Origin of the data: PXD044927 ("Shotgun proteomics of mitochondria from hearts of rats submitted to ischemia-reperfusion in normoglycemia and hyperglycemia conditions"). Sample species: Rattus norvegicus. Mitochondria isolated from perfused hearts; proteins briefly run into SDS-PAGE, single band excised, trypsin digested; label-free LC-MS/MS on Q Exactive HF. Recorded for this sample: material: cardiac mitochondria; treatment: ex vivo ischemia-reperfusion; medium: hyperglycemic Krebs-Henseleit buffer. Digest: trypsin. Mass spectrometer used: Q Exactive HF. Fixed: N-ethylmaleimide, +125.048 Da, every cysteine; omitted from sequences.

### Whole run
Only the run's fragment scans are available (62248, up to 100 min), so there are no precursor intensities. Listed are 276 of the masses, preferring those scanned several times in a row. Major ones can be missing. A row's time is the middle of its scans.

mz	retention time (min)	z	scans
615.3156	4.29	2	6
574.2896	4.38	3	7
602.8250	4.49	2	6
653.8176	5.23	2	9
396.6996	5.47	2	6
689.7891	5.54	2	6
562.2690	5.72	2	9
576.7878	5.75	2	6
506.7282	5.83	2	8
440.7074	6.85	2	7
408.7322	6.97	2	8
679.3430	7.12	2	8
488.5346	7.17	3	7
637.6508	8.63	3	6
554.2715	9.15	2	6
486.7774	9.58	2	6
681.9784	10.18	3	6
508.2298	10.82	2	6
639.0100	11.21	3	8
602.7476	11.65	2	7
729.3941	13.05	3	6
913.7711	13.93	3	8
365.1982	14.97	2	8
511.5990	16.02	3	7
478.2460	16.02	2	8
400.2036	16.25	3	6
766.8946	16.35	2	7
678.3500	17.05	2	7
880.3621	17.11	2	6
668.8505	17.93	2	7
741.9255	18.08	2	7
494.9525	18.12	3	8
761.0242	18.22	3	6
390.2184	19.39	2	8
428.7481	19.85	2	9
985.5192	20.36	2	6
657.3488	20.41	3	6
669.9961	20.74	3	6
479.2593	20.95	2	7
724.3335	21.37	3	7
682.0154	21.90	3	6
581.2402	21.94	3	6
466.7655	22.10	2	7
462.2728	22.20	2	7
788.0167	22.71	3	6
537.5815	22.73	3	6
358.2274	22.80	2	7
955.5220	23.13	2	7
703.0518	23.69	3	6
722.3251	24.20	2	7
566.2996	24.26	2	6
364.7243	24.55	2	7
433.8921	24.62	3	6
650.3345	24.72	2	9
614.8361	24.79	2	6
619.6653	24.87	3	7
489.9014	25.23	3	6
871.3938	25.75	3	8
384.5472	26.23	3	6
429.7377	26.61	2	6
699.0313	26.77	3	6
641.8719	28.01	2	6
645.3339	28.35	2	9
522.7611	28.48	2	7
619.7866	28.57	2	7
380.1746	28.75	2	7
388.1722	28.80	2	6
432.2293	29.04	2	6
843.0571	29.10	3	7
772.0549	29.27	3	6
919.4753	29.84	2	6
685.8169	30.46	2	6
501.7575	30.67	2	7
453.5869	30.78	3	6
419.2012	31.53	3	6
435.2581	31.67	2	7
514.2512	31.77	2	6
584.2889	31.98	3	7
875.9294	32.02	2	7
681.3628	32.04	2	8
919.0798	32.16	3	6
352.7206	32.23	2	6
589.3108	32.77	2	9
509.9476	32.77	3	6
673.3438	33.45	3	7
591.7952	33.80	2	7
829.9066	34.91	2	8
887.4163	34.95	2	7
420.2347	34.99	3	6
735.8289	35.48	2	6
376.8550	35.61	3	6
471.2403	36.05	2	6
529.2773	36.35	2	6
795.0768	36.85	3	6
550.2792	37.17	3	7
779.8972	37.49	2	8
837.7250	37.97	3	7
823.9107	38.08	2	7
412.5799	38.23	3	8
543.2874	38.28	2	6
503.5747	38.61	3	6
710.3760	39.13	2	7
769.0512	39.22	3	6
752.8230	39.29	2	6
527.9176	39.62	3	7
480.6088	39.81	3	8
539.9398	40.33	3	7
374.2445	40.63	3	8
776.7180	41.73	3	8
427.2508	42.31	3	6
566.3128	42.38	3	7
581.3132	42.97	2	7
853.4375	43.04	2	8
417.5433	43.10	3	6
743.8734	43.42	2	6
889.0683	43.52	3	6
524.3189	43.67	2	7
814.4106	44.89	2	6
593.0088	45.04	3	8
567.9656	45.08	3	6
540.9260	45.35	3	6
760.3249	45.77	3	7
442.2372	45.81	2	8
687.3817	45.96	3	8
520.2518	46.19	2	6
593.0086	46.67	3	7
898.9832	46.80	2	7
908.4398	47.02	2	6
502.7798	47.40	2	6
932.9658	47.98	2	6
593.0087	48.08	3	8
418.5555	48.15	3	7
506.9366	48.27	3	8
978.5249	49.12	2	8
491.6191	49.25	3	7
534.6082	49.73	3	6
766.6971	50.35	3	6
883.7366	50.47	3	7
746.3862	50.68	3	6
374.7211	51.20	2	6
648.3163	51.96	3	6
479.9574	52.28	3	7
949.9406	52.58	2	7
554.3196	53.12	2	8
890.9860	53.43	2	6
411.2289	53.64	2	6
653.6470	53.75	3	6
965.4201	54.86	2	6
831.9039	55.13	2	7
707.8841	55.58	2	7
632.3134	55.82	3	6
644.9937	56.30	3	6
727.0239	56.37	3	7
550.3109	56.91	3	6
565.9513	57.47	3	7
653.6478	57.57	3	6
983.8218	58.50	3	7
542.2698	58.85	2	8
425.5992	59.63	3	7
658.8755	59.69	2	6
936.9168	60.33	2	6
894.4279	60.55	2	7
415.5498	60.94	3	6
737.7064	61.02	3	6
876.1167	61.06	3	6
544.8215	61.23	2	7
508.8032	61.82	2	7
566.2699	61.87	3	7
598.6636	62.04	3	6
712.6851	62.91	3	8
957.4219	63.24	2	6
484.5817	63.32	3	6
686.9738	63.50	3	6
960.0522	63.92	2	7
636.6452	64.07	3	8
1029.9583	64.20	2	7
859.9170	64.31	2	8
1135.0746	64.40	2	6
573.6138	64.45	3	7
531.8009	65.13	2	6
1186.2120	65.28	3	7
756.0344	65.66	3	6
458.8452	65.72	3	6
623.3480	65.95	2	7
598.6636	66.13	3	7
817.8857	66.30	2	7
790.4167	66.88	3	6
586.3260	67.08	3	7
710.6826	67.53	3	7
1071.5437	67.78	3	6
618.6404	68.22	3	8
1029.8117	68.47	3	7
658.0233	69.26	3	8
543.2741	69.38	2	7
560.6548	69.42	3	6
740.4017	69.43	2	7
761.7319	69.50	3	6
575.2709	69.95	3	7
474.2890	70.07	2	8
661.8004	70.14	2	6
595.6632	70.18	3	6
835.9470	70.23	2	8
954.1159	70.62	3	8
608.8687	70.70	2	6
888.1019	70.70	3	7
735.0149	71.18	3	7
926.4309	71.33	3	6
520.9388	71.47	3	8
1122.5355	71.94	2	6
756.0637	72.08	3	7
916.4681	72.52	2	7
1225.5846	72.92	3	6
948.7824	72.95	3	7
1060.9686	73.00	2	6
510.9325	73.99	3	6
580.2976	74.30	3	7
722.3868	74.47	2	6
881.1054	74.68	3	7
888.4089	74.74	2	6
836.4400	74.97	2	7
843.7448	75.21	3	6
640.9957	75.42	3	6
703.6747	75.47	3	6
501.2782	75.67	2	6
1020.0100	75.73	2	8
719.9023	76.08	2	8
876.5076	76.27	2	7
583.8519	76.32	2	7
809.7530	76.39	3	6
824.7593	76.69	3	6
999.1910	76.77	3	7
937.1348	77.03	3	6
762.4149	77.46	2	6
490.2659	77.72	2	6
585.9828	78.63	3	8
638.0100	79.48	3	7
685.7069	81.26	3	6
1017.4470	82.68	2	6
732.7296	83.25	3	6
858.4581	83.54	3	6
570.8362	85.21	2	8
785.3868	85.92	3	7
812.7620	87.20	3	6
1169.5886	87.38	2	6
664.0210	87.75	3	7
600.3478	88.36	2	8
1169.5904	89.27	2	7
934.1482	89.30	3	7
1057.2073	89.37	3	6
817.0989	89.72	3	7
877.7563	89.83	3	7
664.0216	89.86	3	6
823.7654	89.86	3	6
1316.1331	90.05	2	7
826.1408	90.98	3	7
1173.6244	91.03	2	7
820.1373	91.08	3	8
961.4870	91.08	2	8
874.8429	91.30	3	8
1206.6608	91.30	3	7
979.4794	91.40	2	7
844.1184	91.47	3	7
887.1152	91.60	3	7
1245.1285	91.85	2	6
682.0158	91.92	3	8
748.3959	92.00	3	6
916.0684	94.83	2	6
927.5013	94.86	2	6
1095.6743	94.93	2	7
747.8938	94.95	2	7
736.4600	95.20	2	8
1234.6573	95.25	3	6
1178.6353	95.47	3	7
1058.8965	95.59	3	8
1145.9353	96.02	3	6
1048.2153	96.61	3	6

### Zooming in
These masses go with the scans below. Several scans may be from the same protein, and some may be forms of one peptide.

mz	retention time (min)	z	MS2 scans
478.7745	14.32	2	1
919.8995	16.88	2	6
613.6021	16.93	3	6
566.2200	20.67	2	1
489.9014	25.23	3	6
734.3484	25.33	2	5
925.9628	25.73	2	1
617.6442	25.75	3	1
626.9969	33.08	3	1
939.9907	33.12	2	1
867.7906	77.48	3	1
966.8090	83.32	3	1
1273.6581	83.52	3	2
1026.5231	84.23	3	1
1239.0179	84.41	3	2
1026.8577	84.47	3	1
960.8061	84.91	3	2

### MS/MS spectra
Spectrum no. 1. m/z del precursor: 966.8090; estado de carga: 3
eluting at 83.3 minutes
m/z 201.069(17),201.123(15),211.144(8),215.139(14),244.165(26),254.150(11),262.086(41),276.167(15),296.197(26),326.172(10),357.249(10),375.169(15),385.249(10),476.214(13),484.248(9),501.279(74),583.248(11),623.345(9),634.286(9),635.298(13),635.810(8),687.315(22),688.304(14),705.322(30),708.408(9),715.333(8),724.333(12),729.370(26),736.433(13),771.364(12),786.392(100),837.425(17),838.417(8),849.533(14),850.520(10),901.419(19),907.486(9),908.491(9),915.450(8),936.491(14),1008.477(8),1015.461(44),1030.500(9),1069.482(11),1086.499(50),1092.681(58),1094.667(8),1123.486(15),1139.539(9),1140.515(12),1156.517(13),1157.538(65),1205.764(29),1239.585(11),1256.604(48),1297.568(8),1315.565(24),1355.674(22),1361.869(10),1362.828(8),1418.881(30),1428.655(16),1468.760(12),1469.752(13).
Rank 1: NM[Oxidation]ITGTAPLDGCILVVAANDGPMPQTR with an M+2 precursor
How sure: near certain
Interpreted peaks:
| m/z | ion |
|---|---|
| 786.392 | y7 |
| 501.279 | y4 |
| 1157.538 | y11 |
| 1086.499 | y10 |
| 1256.604 | y12 |
| 1015.461 | y9 |
| 262.086 | b2 |
| 705.322 | b7 |
| 729.370 | y6 |
| 1315.565 | b12 |
| 1355.674 | y13 |
| 687.315 | b7-H2O |
| 901.419 | y8 |
| 1428.655 | b13 |
| 375.169 | b3 |
| 276.167 | y2 |
| 215.139 | IT internal |
| 476.214 | b4 |
| 1469.752 | y14 iso1 |
| 1468.760 | y14 |
| 1140.515 | y11-NH3 |
| 724.333 | PLDGCI internal |
| 1239.585 | y12-NH3 |
| 326.172 | PLD internal |
| 484.248 | y4-NH3 |
| 634.286 | b6 |
| 211.144 | PL internal |

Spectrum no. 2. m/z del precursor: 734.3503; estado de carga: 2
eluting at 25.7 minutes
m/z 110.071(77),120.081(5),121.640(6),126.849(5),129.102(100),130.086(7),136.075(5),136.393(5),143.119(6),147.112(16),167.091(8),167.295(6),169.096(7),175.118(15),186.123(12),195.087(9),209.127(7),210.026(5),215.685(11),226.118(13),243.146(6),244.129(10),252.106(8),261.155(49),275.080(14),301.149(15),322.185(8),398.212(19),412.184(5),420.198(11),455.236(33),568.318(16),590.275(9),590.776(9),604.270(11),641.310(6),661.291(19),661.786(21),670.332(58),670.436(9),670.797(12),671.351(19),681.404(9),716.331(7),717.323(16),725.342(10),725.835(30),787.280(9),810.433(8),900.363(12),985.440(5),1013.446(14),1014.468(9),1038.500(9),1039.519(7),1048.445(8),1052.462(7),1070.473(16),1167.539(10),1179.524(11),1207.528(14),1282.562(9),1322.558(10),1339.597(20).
Rank 1: KGDECELLGHNK
How sure: near certain
Interpreted peaks:
| m/z | ion |
|---|---|
| 129.102 | y1-H2O |
| 110.071 | Imm-H |
| 261.155 | y2 |
| 455.236 | y4 |
| 725.835 | parent-NH3^2 |
| 661.786 | y11-NH3^2 |
| 1339.597 | y11 |
| 398.212 | y3 |
| 661.291 | b11^2 |
| 568.318 | y5 |
| 1070.473 | b9 |
| 147.112 | y1 |
| 301.149 | b3 |
| 1013.446 | b8 |
| 1207.528 | b10 |
| 186.123 | b2 |
| 900.363 | b7 |
| 604.270 | b10^2 |
| 1167.539 | y9 |
| 725.342 | parent-H2O^2 |
| 1322.558 | y11-NH3 |
| 244.129 | y2-NH3 |
| 681.404 | y6 |
| 787.280 | b6 |
| 1038.500 | y8 |
| 195.087 | GH internal |
| 1282.562 | y10 |
| 252.106 | HN internal |
| 810.433 | y7 |
| 167.091 | GH-CO internal |
| 130.086 | y1-NH3 |
| 169.096 | b2-NH3 |
| 1052.462 | b9-H2O |
| 243.146 | y2-H2O |
| 412.184 | b4-H2O |

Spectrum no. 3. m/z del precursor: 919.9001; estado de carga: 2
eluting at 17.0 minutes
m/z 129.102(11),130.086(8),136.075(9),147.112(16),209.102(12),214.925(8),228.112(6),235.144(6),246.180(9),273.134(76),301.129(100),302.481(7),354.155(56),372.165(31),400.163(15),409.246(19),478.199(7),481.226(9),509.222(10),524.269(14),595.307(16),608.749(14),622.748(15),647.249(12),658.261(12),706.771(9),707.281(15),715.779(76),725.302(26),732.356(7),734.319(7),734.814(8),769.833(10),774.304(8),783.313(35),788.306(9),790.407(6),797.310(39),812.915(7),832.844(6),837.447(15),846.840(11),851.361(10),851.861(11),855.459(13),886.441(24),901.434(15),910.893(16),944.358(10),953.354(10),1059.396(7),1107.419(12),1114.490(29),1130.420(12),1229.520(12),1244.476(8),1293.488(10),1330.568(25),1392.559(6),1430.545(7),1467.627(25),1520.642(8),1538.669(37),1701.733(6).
Rank 1: HYAHTDCPGHADYVK
How sure: near certain
Interpreted peaks:
| m/z | ion |
|---|---|
| 301.129 | b2 |
| 715.779 | b12^2 |
| 273.134 | a2 |
| 354.155 | b3-H2O |
| 797.310 | b13^2 |
| 1538.669 | y13 |
| 372.165 | b3 |
| 1114.490 | y9 |
| 725.302 | b6 |
| 1330.568 | y11 |
| 1467.627 | y12 |
| 886.441 | y8 |
| 409.246 | y3 |
| 595.307 | y5 |
| 147.112 | y1 |
| 910.893 | parent-H2O^2 |
| 707.281 | b6-H2O |
| 622.748 | b10^2 |
| 524.269 | y4 |
| 209.102 | AH internal |
| 658.261 | b11^2 |
| 1229.520 | y10 |
| 1107.419 | b9 |
| 846.840 | b14^2 |
| 851.861 | y14^2 iso1 |
| 129.102 | y1-H2O |
| 509.222 | b4 |
| 769.833 | y13^2 |
| 851.361 | y14^2 |
| 953.354 | b7 |
| 706.771 | b12-H2O^2 |
| 136.075 | Imm-Y |
| 481.226 | a4 |
| 246.180 | y2 |
| 788.306 | b13-H2O^2 |
| 130.086 | y1-NH3 |
| 1244.476 | b10 |
| 1520.642 | y13-H2O |
| 734.814 | y12^2 iso1 |
| 732.356 | y6 |
| 1430.545 | b12 |
| 478.199 | PGHAD internal |
| 734.319 | y12^2 |
| 1701.733 | y14 |

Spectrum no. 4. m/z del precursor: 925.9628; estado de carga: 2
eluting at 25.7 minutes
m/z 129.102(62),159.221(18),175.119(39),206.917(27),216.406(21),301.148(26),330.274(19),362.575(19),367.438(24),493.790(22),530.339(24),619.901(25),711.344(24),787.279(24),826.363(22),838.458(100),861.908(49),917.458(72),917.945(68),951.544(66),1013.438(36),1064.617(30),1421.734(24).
Relative to scan 2, this peptide measures about 383.23 Da heavier. Recurring here: that scan's b3, b6 and b8. Shifted by that mass: scan 2's y1 to 530.339 (y4 here), y4 to 838.458 (y7 here), y5 to 951.544 (y8 here), y6 to 1064.617 (y9 here), y8 to 1421.734 (y11 here).
Rank 1: KGDECELLGHNKNIR
How sure: near certain
Interpreted peaks:
| m/z | ion |
|---|---|
| 838.458 | y7 |
| 917.458 | parent-NH3^2 |
| 951.544 | y8 |
| 861.908 | y14^2 |
| 175.119 | y1 |
| 1013.438 | b8 |
| 1064.617 | y9 |
| 301.148 | b3 |
| 1421.734 | y11 |
| 530.339 | y4 |
| 787.279 | b6 |

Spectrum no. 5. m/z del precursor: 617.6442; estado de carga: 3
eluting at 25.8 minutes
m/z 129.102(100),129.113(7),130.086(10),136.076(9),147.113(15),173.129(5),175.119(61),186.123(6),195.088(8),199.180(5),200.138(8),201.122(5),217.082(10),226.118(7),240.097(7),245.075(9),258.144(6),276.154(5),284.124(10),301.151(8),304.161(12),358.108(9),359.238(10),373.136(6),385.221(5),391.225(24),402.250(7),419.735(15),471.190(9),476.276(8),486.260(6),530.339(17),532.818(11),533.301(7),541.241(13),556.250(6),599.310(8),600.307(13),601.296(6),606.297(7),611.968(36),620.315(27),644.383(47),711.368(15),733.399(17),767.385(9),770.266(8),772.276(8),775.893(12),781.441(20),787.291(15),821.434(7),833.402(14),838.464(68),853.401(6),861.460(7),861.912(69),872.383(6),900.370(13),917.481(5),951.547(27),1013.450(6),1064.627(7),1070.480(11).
Same neutral mass as scan 4, in a different charge state and at about the same time. Recurring here: that scan's b6, b8, y1, y4, y7, y8, y9 and y14^2.
Rank 1: KGDECELLGHNKNIR
How sure: near certain
Interpreted peaks:
| m/z | ion |
|---|---|
| 861.912 | y14^2 |
| 838.464 | y7 |
| 175.119 | y1 |
| 644.383 | y5 |
| 611.968 | parent-NH3^3 |
| 951.547 | y8 |
| 391.225 | y6^2 |
| 781.441 | y6 |
| 530.339 | y4 |
| 419.735 | y7^2 |
| 787.291 | b6 |
| 711.368 | y11^2 |
| 833.402 | y13^2 |
| 900.370 | b7 |
| 775.893 | y12^2 |
| 532.818 | y9^2 |
| 1070.480 | b9 |
| 217.082 | DE-CO internal |
| 284.124 | b3-NH3 |
| 471.190 | CEL internal |
| 245.075 | DE internal |
| 358.108 | EC internal |
| 476.276 | y8^2 |
| 770.266 | b6-NH3 |
| 195.088 | GH internal |
| 301.151 | b3 |
| 402.250 | y3 |
| 1064.627 | y9 |
| 821.434 | y7-NH3 |
| 129.113 | Imm-R |
| 853.401 | y14-NH3^2 |
| 186.123 | b2 |
| 872.383 | a7 |
| 1013.450 | b8 |
| 385.221 | y3-NH3 |

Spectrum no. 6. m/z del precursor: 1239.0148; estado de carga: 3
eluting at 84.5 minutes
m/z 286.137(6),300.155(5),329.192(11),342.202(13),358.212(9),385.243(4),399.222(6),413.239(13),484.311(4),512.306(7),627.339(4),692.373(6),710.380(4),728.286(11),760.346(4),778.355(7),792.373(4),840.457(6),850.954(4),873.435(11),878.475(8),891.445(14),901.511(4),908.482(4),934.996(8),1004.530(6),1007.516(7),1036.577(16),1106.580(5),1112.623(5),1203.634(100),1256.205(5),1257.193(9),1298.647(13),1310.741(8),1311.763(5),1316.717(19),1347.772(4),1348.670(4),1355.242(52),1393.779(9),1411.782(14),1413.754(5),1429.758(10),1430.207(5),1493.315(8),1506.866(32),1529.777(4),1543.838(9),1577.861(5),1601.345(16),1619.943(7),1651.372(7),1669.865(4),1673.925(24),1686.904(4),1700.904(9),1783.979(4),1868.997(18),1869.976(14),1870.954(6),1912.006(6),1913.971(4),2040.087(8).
Rank 1: LLDAVDTYIPVPTRDLEKPFLLPVESVYSIPGR with an M+2 precursor
How sure: near certain
Interpreted peaks:
| m/z | ion |
|---|---|
| 1203.634 | y11 |
| 1355.242 | y24^2 |
| 1673.925 | y15 |
| 1316.717 | y12 |
| 1601.345 | y28^2 |
| 1411.782 | y25^2 |
| 891.445 | b8 |
| 342.202 | b3 |
| 413.239 | b4 |
| 329.192 | y3 |
| 873.435 | b8-H2O |
| 358.212 | PFL internal |
| 1543.838 | y27^2 |
| 1257.193 | y22^2 |
| 2040.087 | b18 |
| 1493.315 | y26^2 |
| 878.475 | y8 |
| 1007.516 | y9 |
| 512.306 | b5 |
| 1004.530 | b9 |
| 399.222 | LDAV internal |
| 1912.006 | b17 |
| 692.373 | y6 |
| 286.137 | DAV internal |
| 300.155 | LDA internal |
| 1106.580 | y10 |
| 627.339 | b6 |
| 710.380 | b7-H2O |
| 1783.979 | y16-H2O |
| 901.511 | y16^2 |
| 484.311 | a5 |
| 1669.865 | b15 |
| 385.243 | a4 |

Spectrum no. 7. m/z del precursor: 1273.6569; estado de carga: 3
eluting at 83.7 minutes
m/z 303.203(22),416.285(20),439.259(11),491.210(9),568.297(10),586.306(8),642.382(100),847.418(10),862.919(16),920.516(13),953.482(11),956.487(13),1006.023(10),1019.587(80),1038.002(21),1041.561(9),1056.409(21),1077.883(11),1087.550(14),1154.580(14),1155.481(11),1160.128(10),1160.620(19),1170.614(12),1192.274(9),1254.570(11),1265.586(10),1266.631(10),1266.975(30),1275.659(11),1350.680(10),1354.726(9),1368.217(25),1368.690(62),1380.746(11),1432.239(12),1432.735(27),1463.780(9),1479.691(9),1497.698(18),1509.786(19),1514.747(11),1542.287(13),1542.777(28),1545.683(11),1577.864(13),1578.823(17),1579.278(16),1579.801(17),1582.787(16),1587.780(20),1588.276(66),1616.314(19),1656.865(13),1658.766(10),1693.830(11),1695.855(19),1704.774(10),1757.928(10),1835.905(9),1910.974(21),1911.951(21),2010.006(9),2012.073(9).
Rank 1: ELLTEFGYKGEETPVIVGSALCALEQRDPELGVK with an M+3 precursor
How sure: very likely
Interpreted peaks:
| m/z | ion |
|---|---|
| 642.382 | y6 |
| 1588.276 | b28^2 iso1 |
| 1266.975 | parent-NH3^3 |
| 1542.777 | y28^2 iso1 |
| 1432.735 | y26^2 iso1 |
| 1368.217 | y25^2 |
| 303.203 | y3 |
| 1910.974 | y17 |
| 1587.780 | b28^2 |
| 416.285 | y4 |
| 1695.855 | y14 |
| 1160.620 | y21^2 iso1 |
| 1497.698 | b13 |
| 1579.278 | b28-NH3^2 |
| 1582.787 | y13 |
| 1542.287 | y28^2 |
| 1432.239 | y26^2 |
| 1170.614 | y10 |
| 439.259 | b4-H2O |
| 1693.830 | b15 |
| 953.482 | b17^2 |
| 1160.128 | y21^2 |
| 568.297 | b5-H2O |
| 1266.631 | parent-H2O^3 |
| 847.418 | b15^2 |
| 2010.006 | y18 |
| 1354.726 | y12 |
| 1835.905 | y16-H2O |
| 1479.691 | b13-H2O |
| 1041.561 | y9 |
| 586.306 | b5 |

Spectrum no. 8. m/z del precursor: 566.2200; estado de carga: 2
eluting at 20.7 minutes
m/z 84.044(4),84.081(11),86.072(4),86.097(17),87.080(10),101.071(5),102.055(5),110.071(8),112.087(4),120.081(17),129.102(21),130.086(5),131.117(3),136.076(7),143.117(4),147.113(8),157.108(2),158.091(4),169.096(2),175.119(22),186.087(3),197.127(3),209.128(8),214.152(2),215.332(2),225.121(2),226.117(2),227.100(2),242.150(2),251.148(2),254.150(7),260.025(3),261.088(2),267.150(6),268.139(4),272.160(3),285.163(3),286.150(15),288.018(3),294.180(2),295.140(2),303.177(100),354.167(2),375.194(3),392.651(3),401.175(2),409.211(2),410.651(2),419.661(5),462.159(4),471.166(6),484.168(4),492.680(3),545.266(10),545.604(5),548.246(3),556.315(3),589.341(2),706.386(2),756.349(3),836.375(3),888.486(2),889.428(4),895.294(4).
Rank 1: unknown

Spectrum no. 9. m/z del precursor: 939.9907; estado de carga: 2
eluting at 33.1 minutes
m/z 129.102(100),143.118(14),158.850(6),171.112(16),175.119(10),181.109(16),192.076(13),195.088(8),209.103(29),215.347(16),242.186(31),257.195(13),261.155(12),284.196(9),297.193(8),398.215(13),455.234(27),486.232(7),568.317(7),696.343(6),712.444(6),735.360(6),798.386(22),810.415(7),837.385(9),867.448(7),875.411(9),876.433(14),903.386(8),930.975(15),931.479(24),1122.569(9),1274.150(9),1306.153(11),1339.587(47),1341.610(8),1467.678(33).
Relative to scan 2, the neutral mass is about 411.28 Da heavier. Recurring here: that scan's y2, y3, y4, y5 and y11.
Rank 1: GILKKGDECELLGHNK
How sure: near certain
Interpreted peaks:
| m/z | ion |
|---|---|
| 129.102 | y1-H2O |
| 1339.587 | y11 |
| 1467.678 | y12 |
| 242.186 | LK internal |
| 455.234 | y4 |
| 931.479 | parent-NH3^2 |
| 798.386 | y13^2 |
| 171.112 | b2 |
| 930.975 | parent-H2O^2 |
| 143.118 | a2 |
| 257.195 | KK internal |
| 398.215 | y3 |
| 261.155 | y2 |
| 284.196 | b3 |
| 195.088 | GH internal |
| 568.317 | y5 |

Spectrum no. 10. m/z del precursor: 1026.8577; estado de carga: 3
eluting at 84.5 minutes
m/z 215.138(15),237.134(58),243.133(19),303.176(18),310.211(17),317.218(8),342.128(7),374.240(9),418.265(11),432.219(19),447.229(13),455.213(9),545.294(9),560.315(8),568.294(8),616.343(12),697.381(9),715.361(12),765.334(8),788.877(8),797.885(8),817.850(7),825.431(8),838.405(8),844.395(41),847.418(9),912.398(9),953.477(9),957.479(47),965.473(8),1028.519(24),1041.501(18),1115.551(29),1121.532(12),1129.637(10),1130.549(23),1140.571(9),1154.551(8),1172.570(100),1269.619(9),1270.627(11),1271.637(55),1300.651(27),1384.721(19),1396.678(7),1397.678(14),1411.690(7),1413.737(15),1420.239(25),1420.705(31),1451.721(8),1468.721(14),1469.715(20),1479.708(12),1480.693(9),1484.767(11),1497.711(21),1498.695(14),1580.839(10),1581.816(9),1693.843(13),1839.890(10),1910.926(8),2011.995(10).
Rank 1: ELLTEFGYKGEETPVIVGSALCALEQR with an M+1 precursor
How sure: near certain
Interpreted peaks:
| m/z | ion |
|---|---|
| 1172.570 | y10 |
| 1271.637 | y11 |
| 957.479 | y7 |
| 844.395 | y6 |
| 1115.551 | y9 |
| 1028.519 | y8 |
| 1497.711 | b13 |
| 1469.715 | a13 |
| 243.133 | b2 |
| 432.219 | y3 |
| 1384.721 | y12 |
| 303.176 | y2 |
| 310.211 | PVI internal |
| 215.138 | a2 |
| 1693.843 | b15 |
| 616.343 | y5 |
| 1479.708 | b13-H2O |
| 715.361 | b6-H2O |
| 1580.839 | y14 |
| 847.418 | b15^2 |
| 1480.693 | b13-NH3 |
| 1154.551 | y10-H2O |
| 797.885 | b14^2 |
| 838.405 | b15-H2O^2 |
| 788.877 | b14-H2O^2 |
| 568.294 | b5-H2O |

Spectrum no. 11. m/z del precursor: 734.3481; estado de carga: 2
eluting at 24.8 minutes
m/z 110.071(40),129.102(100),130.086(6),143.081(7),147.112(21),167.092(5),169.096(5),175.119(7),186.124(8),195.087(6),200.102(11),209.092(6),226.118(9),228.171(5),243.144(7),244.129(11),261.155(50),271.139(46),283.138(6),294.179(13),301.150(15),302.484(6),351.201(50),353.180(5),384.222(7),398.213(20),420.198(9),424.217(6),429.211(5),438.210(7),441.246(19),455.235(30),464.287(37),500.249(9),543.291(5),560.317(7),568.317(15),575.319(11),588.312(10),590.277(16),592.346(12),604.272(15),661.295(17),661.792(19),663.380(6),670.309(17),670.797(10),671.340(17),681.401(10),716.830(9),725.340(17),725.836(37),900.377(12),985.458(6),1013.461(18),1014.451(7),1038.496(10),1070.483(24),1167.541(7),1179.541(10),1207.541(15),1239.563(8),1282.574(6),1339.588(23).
Same precursor as scan 2. The peaks in common include that scan's y3, y4, y5, y6, y8, y9, y10 and y11.
Rank 1: KGDECELLGHNK
How sure: near certain
Interpreted peaks:
| m/z | ion |
|---|---|
| 129.102 | y1-H2O |
| 261.155 | y2 |
| 110.071 | Imm-H |
| 725.836 | parent-NH3^2 |
| 455.235 | y4 |
| 1070.483 | b9 |
| 1339.588 | y11 |
| 147.112 | y1 |
| 398.213 | y3 |
| 661.792 | y11-NH3^2 |
| 1013.461 | b8 |
| 670.309 | y11^2 |
| 725.340 | parent-H2O^2 |
| 661.295 | b11^2 |
| 604.272 | b10^2 |
| 1207.541 | b10 |
| 301.150 | b3 |
| 568.317 | y5 |
| 900.377 | b7 |
| 244.129 | y2-NH3 |
| 681.401 | y6 |
| 1038.496 | y8 |
| 1179.541 | a10 |
| 186.124 | b2 |
| 1167.541 | y9 |
| 243.144 | y2-H2O |
| 438.210 | y4-NH3 |
| 195.087 | GH internal |
| 985.458 | a8 |
| 1282.574 | y10 |
| 130.086 | y1-NH3 |
| 283.138 | b3-H2O |
| 167.092 | GH-CO internal |
| 169.096 | b2-NH3 |

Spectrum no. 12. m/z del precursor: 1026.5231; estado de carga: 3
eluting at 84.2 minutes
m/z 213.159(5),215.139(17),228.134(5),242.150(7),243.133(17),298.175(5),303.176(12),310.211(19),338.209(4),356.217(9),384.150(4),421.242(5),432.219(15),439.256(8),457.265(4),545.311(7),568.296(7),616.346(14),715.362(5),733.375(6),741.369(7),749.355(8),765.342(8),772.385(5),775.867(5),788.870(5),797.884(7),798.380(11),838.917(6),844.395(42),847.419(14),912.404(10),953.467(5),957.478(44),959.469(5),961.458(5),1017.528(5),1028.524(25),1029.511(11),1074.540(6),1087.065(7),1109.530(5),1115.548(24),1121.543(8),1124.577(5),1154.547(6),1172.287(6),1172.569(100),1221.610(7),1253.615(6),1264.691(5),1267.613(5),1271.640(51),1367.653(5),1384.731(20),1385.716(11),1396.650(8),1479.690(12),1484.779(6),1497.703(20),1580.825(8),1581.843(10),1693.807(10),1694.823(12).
Rank 1: ELLTEFGYKGEETPVIVGSALCALEQR
How sure: near certain
Interpreted peaks:
| m/z | ion |
|---|---|
| 1172.569 | y10 |
| 1271.640 | y11 |
| 957.478 | y7 |
| 844.395 | y6 |
| 1028.524 | y8 |
| 1115.548 | y9 |
| 1384.731 | y12 |
| 1497.703 | b13 |
| 310.211 | PVI internal |
| 243.133 | b2 |
| 215.139 | a2 |
| 432.219 | y3 |
| 616.346 | y5 |
| 847.419 | b15^2 |
| 303.176 | y2 |
| 1694.823 | b15 iso1 |
| 1479.690 | b13-H2O |
| 798.380 | b14^2 iso1 |
| 1693.807 | b15 |
| 356.217 | b3 |
| 1580.825 | y14 |
| 749.355 | b13^2 |
| 1396.650 | b12 |
| 439.256 | b4-H2O |
| 1121.543 | b10-NH3 |
| 545.311 | y4 |
| 797.884 | b14^2 |
| 568.296 | b5-H2O |
| 1253.615 | y11-H2O |
| 1154.547 | y10-H2O |
| 733.375 | b6 |
| 715.362 | b6-H2O |
| 1267.613 | b11 |
| 953.467 | b8 |
| 788.870 | b14-H2O^2 |
| 298.175 | TPV internal |
| 772.385 | b7-H2O |
| 213.159 | VI internal |
| 457.265 | b4 |
| 338.209 | b3-H2O |

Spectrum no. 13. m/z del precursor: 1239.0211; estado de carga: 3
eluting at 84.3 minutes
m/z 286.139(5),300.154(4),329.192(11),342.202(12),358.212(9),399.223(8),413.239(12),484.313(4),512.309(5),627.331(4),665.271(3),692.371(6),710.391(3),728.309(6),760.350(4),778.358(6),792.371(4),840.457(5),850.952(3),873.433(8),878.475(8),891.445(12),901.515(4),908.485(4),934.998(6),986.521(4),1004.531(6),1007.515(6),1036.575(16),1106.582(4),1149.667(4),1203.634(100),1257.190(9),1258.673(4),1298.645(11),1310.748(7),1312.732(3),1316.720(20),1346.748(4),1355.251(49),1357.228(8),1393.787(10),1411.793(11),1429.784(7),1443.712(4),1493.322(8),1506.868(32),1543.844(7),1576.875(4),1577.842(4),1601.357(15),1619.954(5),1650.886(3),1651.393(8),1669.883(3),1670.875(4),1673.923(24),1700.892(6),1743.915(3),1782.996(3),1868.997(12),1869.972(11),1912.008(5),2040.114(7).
Rank 1: LLDAVDTYIPVPTRDLEKPFLLPVESVYSIPGR with an M+2 precursor
How sure: near certain
Interpreted peaks:
| m/z | ion |
|---|---|
| 1203.634 | y11 |
| 1355.251 | y24^2 |
| 1673.923 | y15 |
| 1316.720 | y12 |
| 1601.357 | y28^2 |
| 342.202 | b3 |
| 891.445 | b8 |
| 413.239 | b4 |
| 1411.793 | y25^2 |
| 329.192 | y3 |
| 1257.190 | y22^2 |
| 358.212 | PFL internal |
| 873.433 | b8-H2O |
| 399.223 | LDAV internal |
| 1493.322 | y26^2 |
| 1651.393 | y29^2 iso1 |
| 878.475 | y8 |
| 2040.114 | b18 |
| 1543.844 | y27^2 |
| 692.371 | y6 |
| 1007.515 | y9 |
| 1004.531 | b9 |
| 512.309 | b5 |
| 1912.008 | b17 |
| 286.139 | DAV internal |
| 1576.875 | y14 |
| 300.154 | LDA internal |
| 627.331 | b6 |
| 901.515 | y16^2 |
| 1670.875 | b15 iso1 |
| 1346.748 | y24-NH3^2 |
| 1106.582 | y10 |
| 986.521 | b9-H2O |
| 484.313 | a5 |
| 1743.915 | y31^2 |
| 1650.886 | y29^2 |
| 1669.883 | b15 |

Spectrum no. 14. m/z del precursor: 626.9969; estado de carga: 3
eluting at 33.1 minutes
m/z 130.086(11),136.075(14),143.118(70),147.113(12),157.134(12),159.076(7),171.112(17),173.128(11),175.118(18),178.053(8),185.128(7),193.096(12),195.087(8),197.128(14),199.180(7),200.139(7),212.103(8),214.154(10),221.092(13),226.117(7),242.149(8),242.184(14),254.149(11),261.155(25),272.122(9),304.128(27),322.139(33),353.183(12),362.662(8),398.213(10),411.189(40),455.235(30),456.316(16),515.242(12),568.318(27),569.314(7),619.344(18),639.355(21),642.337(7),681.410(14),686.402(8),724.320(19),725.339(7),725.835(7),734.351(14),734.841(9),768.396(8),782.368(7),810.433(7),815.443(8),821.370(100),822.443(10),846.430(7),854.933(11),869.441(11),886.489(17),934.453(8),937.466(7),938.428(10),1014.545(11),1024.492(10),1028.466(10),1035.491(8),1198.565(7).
Same neutral mass as scan 9, at another charge and at about the same time. Shared peaks include that scan's b2, y2, y3, y4 and y5.
Rank 1: GILKKGDECELLGHNK
How sure: near certain
Interpreted peaks:
| m/z | ion |
|---|---|
| 143.118 | a2 |
| 455.235 | y4 |
| 568.318 | y5 |
| 261.155 | y2 |
| 171.112 | b2 |
| 734.351 | y12^2 |
| 681.410 | y6 |
| 147.113 | y1 |
| 854.933 | y14^2 |
| 130.086 | y1-NH3 |
| 398.213 | y3 |
| 1198.565 | b10 |
| 725.835 | y12-NH3^2 |
| 846.430 | y14-NH3^2 |
| 725.339 | y12-H2O^2 |
Probably co-isolated: GVDLTEPAQPAR/2 at m/z 627.33, with y1 175.118, b3 272.122, y6 639.355, y7 768.396, y8 869.441

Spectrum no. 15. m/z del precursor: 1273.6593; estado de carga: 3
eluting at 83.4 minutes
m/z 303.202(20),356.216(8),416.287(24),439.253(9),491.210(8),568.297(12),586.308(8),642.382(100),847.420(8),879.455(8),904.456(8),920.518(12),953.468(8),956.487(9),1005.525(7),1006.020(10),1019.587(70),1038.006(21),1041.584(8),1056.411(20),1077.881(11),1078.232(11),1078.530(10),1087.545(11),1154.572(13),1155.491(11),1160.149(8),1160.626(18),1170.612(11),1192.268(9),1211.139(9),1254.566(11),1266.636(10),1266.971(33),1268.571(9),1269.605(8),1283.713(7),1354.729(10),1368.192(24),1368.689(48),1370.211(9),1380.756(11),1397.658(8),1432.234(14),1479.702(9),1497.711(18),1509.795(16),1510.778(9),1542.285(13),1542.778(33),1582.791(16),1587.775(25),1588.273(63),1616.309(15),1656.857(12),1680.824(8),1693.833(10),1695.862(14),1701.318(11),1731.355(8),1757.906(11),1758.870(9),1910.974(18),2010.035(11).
Rank 1: ELLTEFGYKGEETPVIVGSALCALEQRDPELGVK with an M+3 precursor
How sure: near certain
Interpreted peaks:
| m/z | ion |
|---|---|
| 642.382 | y6 |
| 1588.273 | b28^2 iso1 |
| 1368.689 | y25^2 iso1 |
| 1266.971 | parent-NH3^3 |
| 1542.778 | y28^2 iso1 |
| 1587.775 | b28^2 |
| 416.287 | y4 |
| 1368.192 | y25^2 |
| 303.202 | y3 |
| 1910.974 | y17 |
| 1497.711 | b13 |
| 1582.791 | y13 |
| 1695.862 | y14 |
| 1432.234 | y26^2 |
| 1542.285 | y28^2 |
| 568.297 | b5-H2O |
| 2010.035 | y18 |
| 1170.612 | y10 |
| 1266.636 | parent-H2O^3 |
| 1006.020 | y18^2 iso1 |
| 1354.729 | y12 |
| 1693.833 | b15 |
| 439.253 | b4-H2O |
| 1479.702 | b13-H2O |
| 1041.584 | y9 |
| 953.468 | b8 |
| 586.308 | b5 |
| 847.420 | b15^2 |
| 356.216 | b3 |
| 1005.525 | y18^2 |
| 1283.713 | y11 |

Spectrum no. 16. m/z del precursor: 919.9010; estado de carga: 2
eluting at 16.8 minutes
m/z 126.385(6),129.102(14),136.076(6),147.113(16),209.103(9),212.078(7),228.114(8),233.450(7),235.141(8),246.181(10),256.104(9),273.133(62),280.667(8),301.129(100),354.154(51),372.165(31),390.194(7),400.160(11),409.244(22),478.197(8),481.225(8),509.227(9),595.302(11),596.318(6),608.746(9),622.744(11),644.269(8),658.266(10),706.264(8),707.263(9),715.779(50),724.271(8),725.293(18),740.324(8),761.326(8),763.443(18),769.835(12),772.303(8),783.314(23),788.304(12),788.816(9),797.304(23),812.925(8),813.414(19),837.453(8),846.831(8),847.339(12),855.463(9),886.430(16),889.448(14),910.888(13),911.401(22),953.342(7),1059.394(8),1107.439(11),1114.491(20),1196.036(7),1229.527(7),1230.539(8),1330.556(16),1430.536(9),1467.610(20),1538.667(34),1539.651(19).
The same precursor as scan 3 and at about the same time. The peaks in common include scan 3's y5, y8, y9, y10, y11, y12, y13 and y13^2.
Rank 1: HYAHTDCPGHADYVK
How sure: near certain
Interpreted peaks:
| m/z | ion |
|---|---|
| 301.129 | b2 |
| 273.133 | a2 |
| 354.154 | b3-H2O |
| 715.779 | b12^2 |
| 1538.667 | y13 |
| 372.165 | b3 |
| 797.304 | b13^2 |
| 911.401 | parent-NH3^2 |
| 409.244 | y3 |
| 1114.491 | y9 |
| 1467.610 | y12 |
| 725.293 | b6 |
| 147.113 | y1 |
| 1330.556 | y11 |
| 886.430 | y8 |
| 129.102 | y1-H2O |
| 910.888 | parent-H2O^2 |
| 769.835 | y13^2 |
| 788.304 | b13-H2O^2 |
| 847.339 | b14^2 iso1 |
| 622.744 | b10^2 |
| 595.302 | y5 |
| 1107.439 | b9 |
| 658.266 | b11^2 |
| 246.181 | y2 |
| 209.103 | AH internal |
| 509.227 | b4 |
| 1430.536 | b12 |
| 1230.539 | y10 iso1 |
| 481.225 | a4 |
| 761.326 | y13-NH3^2 |
| 846.831 | b14^2 |
| 1229.527 | y10 |
| 953.342 | b7 |
| 136.076 | Imm-Y |

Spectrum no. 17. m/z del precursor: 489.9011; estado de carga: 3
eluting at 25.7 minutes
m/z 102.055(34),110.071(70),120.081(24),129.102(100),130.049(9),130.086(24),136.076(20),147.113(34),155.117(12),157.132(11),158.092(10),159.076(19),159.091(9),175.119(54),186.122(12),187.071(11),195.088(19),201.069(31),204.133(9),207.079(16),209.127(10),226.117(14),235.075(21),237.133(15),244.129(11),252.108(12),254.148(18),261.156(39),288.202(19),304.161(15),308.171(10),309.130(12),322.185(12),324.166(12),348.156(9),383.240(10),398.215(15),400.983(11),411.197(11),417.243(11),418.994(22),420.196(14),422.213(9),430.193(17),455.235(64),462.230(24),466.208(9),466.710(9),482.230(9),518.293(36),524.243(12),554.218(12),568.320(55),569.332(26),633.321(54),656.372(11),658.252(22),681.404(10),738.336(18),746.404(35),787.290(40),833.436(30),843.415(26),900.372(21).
Same neutral mass as scan 11, in a different charge state. Shared peaks include that scan's b2, b7, y1, y2, y3, y4, y5 and y6.
Rank 1: KGDECELLGHNK
How sure: near certain
Interpreted peaks:
| m/z | ion |
|---|---|
| 129.102 | y1-H2O |
| 110.071 | Imm-H |
| 455.235 | y4 |
| 568.320 | y5 |
| 787.290 | b6 |
| 261.156 | y2 |
| 102.055 | Imm-E |
| 147.113 | y1 |
| 130.086 | y1-NH3 |
| 658.252 | b5 |
| 900.372 | b7 |
| 430.193 | b4 |
| 398.215 | y3 |
| 309.130 | GHN internal |
| 186.122 | b2 |
| 244.129 | y2-NH3 |
| 681.404 | y6 |
| 308.171 | LGH internal |
| 422.213 | LGHN internal |
Probably co-isolated: M[Oxidation]SLDTIER/2 at m/z 490.74, with y1 175.119, b2 235.075, y2 304.161, b3 348.156, y3 417.243, y4 518.293, y5 633.321, y6 746.404, y7 833.436

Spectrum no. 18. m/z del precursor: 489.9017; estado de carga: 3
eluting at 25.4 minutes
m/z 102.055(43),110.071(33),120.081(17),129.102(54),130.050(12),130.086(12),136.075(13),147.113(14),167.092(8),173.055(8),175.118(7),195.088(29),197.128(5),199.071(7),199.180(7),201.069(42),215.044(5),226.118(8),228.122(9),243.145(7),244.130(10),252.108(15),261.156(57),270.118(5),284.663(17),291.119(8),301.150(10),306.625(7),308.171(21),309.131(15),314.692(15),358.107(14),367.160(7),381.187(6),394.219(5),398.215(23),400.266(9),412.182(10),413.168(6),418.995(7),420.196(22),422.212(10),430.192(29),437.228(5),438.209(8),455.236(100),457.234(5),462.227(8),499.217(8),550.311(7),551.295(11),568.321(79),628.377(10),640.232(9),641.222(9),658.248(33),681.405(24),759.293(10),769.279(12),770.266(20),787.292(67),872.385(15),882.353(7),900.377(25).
The same neutral mass as scan 11, at another charge. The peaks in common include scan 11's b3, b7, y1, y2, y3, y4, y5 and y6.
Rank 1: KGDECELLGHNK
How sure: near certain
Interpreted peaks:
| m/z | ion |
|---|---|
| 455.236 | y4 |
| 568.321 | y5 |
| 787.292 | b6 |
| 261.156 | y2 |
| 129.102 | y1-H2O |
| 102.055 | Imm-E |
| 658.248 | b5 |
| 110.071 | Imm-H |
| 195.088 | GH internal |
| 430.192 | b4 |
| 900.377 | b7 |
| 681.405 | y6 |
| 398.215 | y3 |
| 308.171 | LGH internal |
| 770.266 | b6-NH3 |
| 284.663 | y5^2 |
| 252.108 | HN internal |
| 872.385 | a7 |
| 309.131 | GHN internal |
| 147.113 | y1 |
| 358.107 | EC internal |
| 769.279 | b6-H2O |
| 130.086 | y1-NH3 |
| 551.295 | y5-NH3 |
| 412.182 | b4-H2O |
| 422.212 | LGHN internal |
| 301.150 | b3 |
| 759.293 | a6 |
| 244.130 | y2-NH3 |
| 641.222 | b5-NH3 |
| 228.122 | y4^2 |
| 438.209 | y4-NH3 |
| 167.092 | GH-CO internal |
| 173.055 | GD internal |
| 243.145 | y2-H2O |
| 413.168 | b4-NH3 |
| 381.187 | y3-NH3 |
| 437.228 | y4-H2O |

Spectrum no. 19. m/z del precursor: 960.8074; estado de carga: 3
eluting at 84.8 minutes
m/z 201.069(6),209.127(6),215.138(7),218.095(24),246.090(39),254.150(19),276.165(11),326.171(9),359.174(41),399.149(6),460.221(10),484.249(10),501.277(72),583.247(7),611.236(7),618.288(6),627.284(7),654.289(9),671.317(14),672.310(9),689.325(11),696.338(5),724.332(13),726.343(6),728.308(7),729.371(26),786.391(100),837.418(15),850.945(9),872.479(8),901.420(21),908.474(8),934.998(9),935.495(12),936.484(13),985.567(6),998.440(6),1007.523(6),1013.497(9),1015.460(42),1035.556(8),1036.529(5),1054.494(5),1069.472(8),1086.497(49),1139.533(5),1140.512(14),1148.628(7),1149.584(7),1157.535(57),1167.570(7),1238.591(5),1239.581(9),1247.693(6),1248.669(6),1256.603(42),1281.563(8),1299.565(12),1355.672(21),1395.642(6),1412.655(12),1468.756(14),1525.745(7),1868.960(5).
Rank 1: NMITGTAPLDGCILVVAANDGPMPQTR
How sure: near certain
Interpreted peaks:
| m/z | ion |
|---|---|
| 501.277 | y4 |
| 1157.535 | y11 |
| 1086.497 | y10 |
| 1256.603 | y12 |
| 1015.460 | y9 |
| 359.174 | b3 |
| 246.090 | b2 |
| 729.371 | y6 |
| 218.095 | a2 |
| 901.420 | y8 |
| 1355.672 | y13 |
| 671.317 | b7-H2O |
| 1140.512 | y11-NH3 |
| 1468.756 | y14 |
| 724.332 | PLDGCI internal |
| 1299.565 | b12 |
| 1412.655 | b13 |
| 276.165 | y2 |
| 689.325 | b7 |
| 460.221 | b4 |
| 484.249 | y4-NH3 |
| 326.171 | PLD internal |
| 1239.581 | y12-NH3 |
| 1069.472 | y10-NH3 |
| 1281.563 | b12-H2O |
| 215.138 | IT internal |
| 1525.745 | b14 |
| 618.288 | b6 |
| 998.440 | y9-NH3 |
| 1054.494 | b11-NH3 |
| 1238.591 | y12-H2O |
| 1139.533 | y11-H2O |

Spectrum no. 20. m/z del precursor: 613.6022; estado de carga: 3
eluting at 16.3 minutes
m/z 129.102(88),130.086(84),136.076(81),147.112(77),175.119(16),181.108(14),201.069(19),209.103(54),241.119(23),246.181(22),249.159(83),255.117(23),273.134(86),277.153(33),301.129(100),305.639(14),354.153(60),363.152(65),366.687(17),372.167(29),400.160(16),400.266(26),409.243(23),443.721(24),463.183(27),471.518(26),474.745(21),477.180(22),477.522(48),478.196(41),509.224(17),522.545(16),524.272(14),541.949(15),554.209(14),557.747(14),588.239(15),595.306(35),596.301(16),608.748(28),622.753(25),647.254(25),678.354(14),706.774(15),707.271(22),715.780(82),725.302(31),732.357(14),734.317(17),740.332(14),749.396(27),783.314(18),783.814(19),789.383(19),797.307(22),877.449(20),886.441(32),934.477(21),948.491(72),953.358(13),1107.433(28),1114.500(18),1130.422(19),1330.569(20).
Same neutral mass as scan 3, in a different charge state. Shared peaks include that scan's y3, y4, y5, y6, y8, y9, y11 and y12^2.
Rank 1: HYAHTDCPGHADYVK
How sure: near certain
Interpreted peaks:
| m/z | ion |
|---|---|
| 301.129 | b2 |
| 129.102 | y1-H2O |
| 273.134 | a2 |
| 130.086 | y1-NH3 |
| 715.780 | b12^2 |
| 136.076 | Imm-Y |
| 147.112 | y1 |
| 363.152 | b6^2 |
| 354.153 | b3-H2O |
| 209.103 | AH internal |
| 595.306 | y5 |
| 886.441 | y8 |
| 725.302 | b6 |
| 372.167 | b3 |
| 1107.433 | b9 |
| 622.753 | b10^2 |
| 443.721 | y8^2 |
| 255.117 | b4^2 |
| 409.243 | y3 |
| 246.181 | y2 |
| 797.307 | b13^2 |
| 477.180 | b7^2 |
| 707.271 | b12-H2O^2 iso1 |
| 1330.569 | y11 |
| 789.383 | y7 |
| 1114.500 | y9 |
| 509.224 | b4 |
| 366.687 | y6^2 |
| 734.317 | y12^2 |
| 706.774 | b12-H2O^2 |
| 554.209 | b9^2 |
| 305.639 | b5^2 |
| 181.108 | AH-CO internal |
| 557.747 | y9^2 |
| 524.272 | y4 |
| 732.357 | y6 |
| 953.358 | b7 |

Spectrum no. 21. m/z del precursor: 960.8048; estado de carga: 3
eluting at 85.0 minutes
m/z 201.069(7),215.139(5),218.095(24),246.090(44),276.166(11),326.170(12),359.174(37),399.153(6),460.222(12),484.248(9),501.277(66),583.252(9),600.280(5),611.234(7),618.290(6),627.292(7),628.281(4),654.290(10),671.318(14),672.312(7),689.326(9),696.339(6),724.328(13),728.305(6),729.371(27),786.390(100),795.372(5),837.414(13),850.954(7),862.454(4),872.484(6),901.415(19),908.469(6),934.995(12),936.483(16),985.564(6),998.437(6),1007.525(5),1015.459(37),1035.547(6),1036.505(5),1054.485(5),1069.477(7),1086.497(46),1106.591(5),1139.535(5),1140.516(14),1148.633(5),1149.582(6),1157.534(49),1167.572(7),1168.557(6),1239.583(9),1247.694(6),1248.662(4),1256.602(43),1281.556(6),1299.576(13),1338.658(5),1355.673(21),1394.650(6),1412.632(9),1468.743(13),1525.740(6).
Same precursor as scan 19 and at about the same time. Shared peaks include that scan's y6, y8, y9, y10, y11, y12, y13 and y14.
Rank 1: NMITGTAPLDGCILVVAANDGPMPQTR
How sure: near certain
Interpreted peaks:
| m/z | ion |
|---|---|
| 501.277 | y4 |
| 1157.534 | y11 |
| 1086.497 | y10 |
| 246.090 | b2 |
| 1256.602 | y12 |
| 1015.459 | y9 |
| 359.174 | b3 |
| 729.371 | y6 |
| 218.095 | a2 |
| 1355.673 | y13 |
| 901.415 | y8 |
| 671.318 | b7-H2O |
| 1140.516 | y11-NH3 |
| 724.328 | PLDGCI internal |
| 1299.576 | b12 |
| 1468.743 | y14 |
| 326.170 | PLD internal |
| 460.222 | b4 |
| 276.166 | y2 |
| 689.326 | b7 |
| 1239.583 | y12-NH3 |
| 484.248 | y4-NH3 |
| 1069.477 | y10-NH3 |
| 1525.740 | b14 |
| 998.437 | y9-NH3 |
| 618.290 | b6 |
| 1394.650 | b13-H2O |
| 1281.556 | b12-H2O |
| 600.280 | b6-H2O |
| 1054.485 | b11-NH3 |
| 215.139 | IT internal |

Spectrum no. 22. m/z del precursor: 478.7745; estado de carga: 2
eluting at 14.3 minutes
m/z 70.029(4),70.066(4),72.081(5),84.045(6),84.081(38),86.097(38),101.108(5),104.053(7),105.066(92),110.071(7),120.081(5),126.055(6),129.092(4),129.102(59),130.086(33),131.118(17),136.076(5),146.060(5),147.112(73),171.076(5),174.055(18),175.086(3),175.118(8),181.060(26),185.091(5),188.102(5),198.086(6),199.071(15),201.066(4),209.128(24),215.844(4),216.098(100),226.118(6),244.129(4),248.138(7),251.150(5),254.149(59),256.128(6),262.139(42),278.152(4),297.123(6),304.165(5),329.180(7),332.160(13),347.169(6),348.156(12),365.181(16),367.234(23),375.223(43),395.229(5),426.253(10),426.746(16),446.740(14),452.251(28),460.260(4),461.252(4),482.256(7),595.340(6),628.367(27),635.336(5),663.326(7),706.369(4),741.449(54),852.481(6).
Rank 1: not identified

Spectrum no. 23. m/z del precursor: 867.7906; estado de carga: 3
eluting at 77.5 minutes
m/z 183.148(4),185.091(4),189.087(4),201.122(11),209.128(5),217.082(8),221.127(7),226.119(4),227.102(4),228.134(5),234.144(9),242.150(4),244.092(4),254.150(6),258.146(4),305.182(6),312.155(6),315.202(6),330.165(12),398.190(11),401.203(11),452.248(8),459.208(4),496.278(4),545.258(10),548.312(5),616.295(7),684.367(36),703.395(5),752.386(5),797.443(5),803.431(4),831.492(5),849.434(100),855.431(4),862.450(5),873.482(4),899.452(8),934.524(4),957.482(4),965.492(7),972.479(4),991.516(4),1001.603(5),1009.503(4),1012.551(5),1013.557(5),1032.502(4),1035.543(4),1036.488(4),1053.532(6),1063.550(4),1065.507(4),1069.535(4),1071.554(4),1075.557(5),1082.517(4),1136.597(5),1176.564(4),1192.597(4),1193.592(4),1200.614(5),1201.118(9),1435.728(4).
Rank 1: DTIALLCKPEPELNAAIPSANPAK
How sure: very likely
Interpreted peaks:
| m/z | ion |
|---|---|
| 684.367 | y7 |
| 330.165 | b3 |
| 201.122 | y2-NH3 |
| 401.203 | b4 |
| 452.248 | KPEP internal |
| 217.082 | b2 |
| 315.202 | y3 |
| 312.155 | b3-H2O |
| 752.386 | y15-H2O^2 |
| 797.443 | y8 |
| 1136.597 | y21^2 |
| 189.087 | a2 |
| 1063.550 | b9-NH3 |
| 1192.597 | b22^2 |
| 855.431 | b7 |
| 1435.728 | b12 |
| 1035.543 | y11-H2O |
| 496.278 | b5-H2O |

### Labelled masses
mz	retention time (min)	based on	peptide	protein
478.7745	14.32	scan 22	unassigned	-
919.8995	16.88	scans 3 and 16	HYAHTDCPGHADYVK	Tufm
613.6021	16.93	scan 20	HYAHTDCPGHADYVK	Tufm
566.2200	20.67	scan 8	unassigned	-
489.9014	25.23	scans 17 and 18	KGDECELLGHNK	Tufm
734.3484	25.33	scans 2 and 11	KGDECELLGHNK	Tufm
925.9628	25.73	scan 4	KGDECELLGHNKNIR	Tufm
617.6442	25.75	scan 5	KGDECELLGHNKNIR	Tufm
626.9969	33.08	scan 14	GILKKGDECELLGHNK	Tufm
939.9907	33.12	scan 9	GILKKGDECELLGHNK	Tufm
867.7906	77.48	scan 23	DTIALLCKPEPELNAAIPSANPAK	Pdcd6ip
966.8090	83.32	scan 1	NM[Oxidation]ITGTAPLDGCILVVAANDGPMPQTR with an M+2 precursor	Tufm
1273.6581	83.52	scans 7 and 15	ELLTEFGYKGEETPVIVGSALCALEQRDPELGVK with an M+3 precursor	Tufm
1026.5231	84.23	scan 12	ELLTEFGYKGEETPVIVGSALCALEQR	Tufm
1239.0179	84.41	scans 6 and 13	LLDAVDTYIPVPTRDLEKPFLLPVESVYSIPGR with an M+2 precursor	Tufm
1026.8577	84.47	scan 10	ELLTEFGYKGEETPVIVGSALCALEQR with an M+1 precursor	Tufm
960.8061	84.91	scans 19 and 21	NMITGTAPLDGCILVVAANDGPMPQTR	Tufm

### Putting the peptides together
- Scans 1, 2, 3, 4, 5, 6, 7, 9, 10, 11, 12, 13, 14, 15, 16, 17, 18, 19, 20 and 21: 8 peptides of Elongation factor Tu, mitochondrial (Tufm, P85834). These scans cover residues 121-162, 201-234, 239-271 and 282-300 of its 452 residues.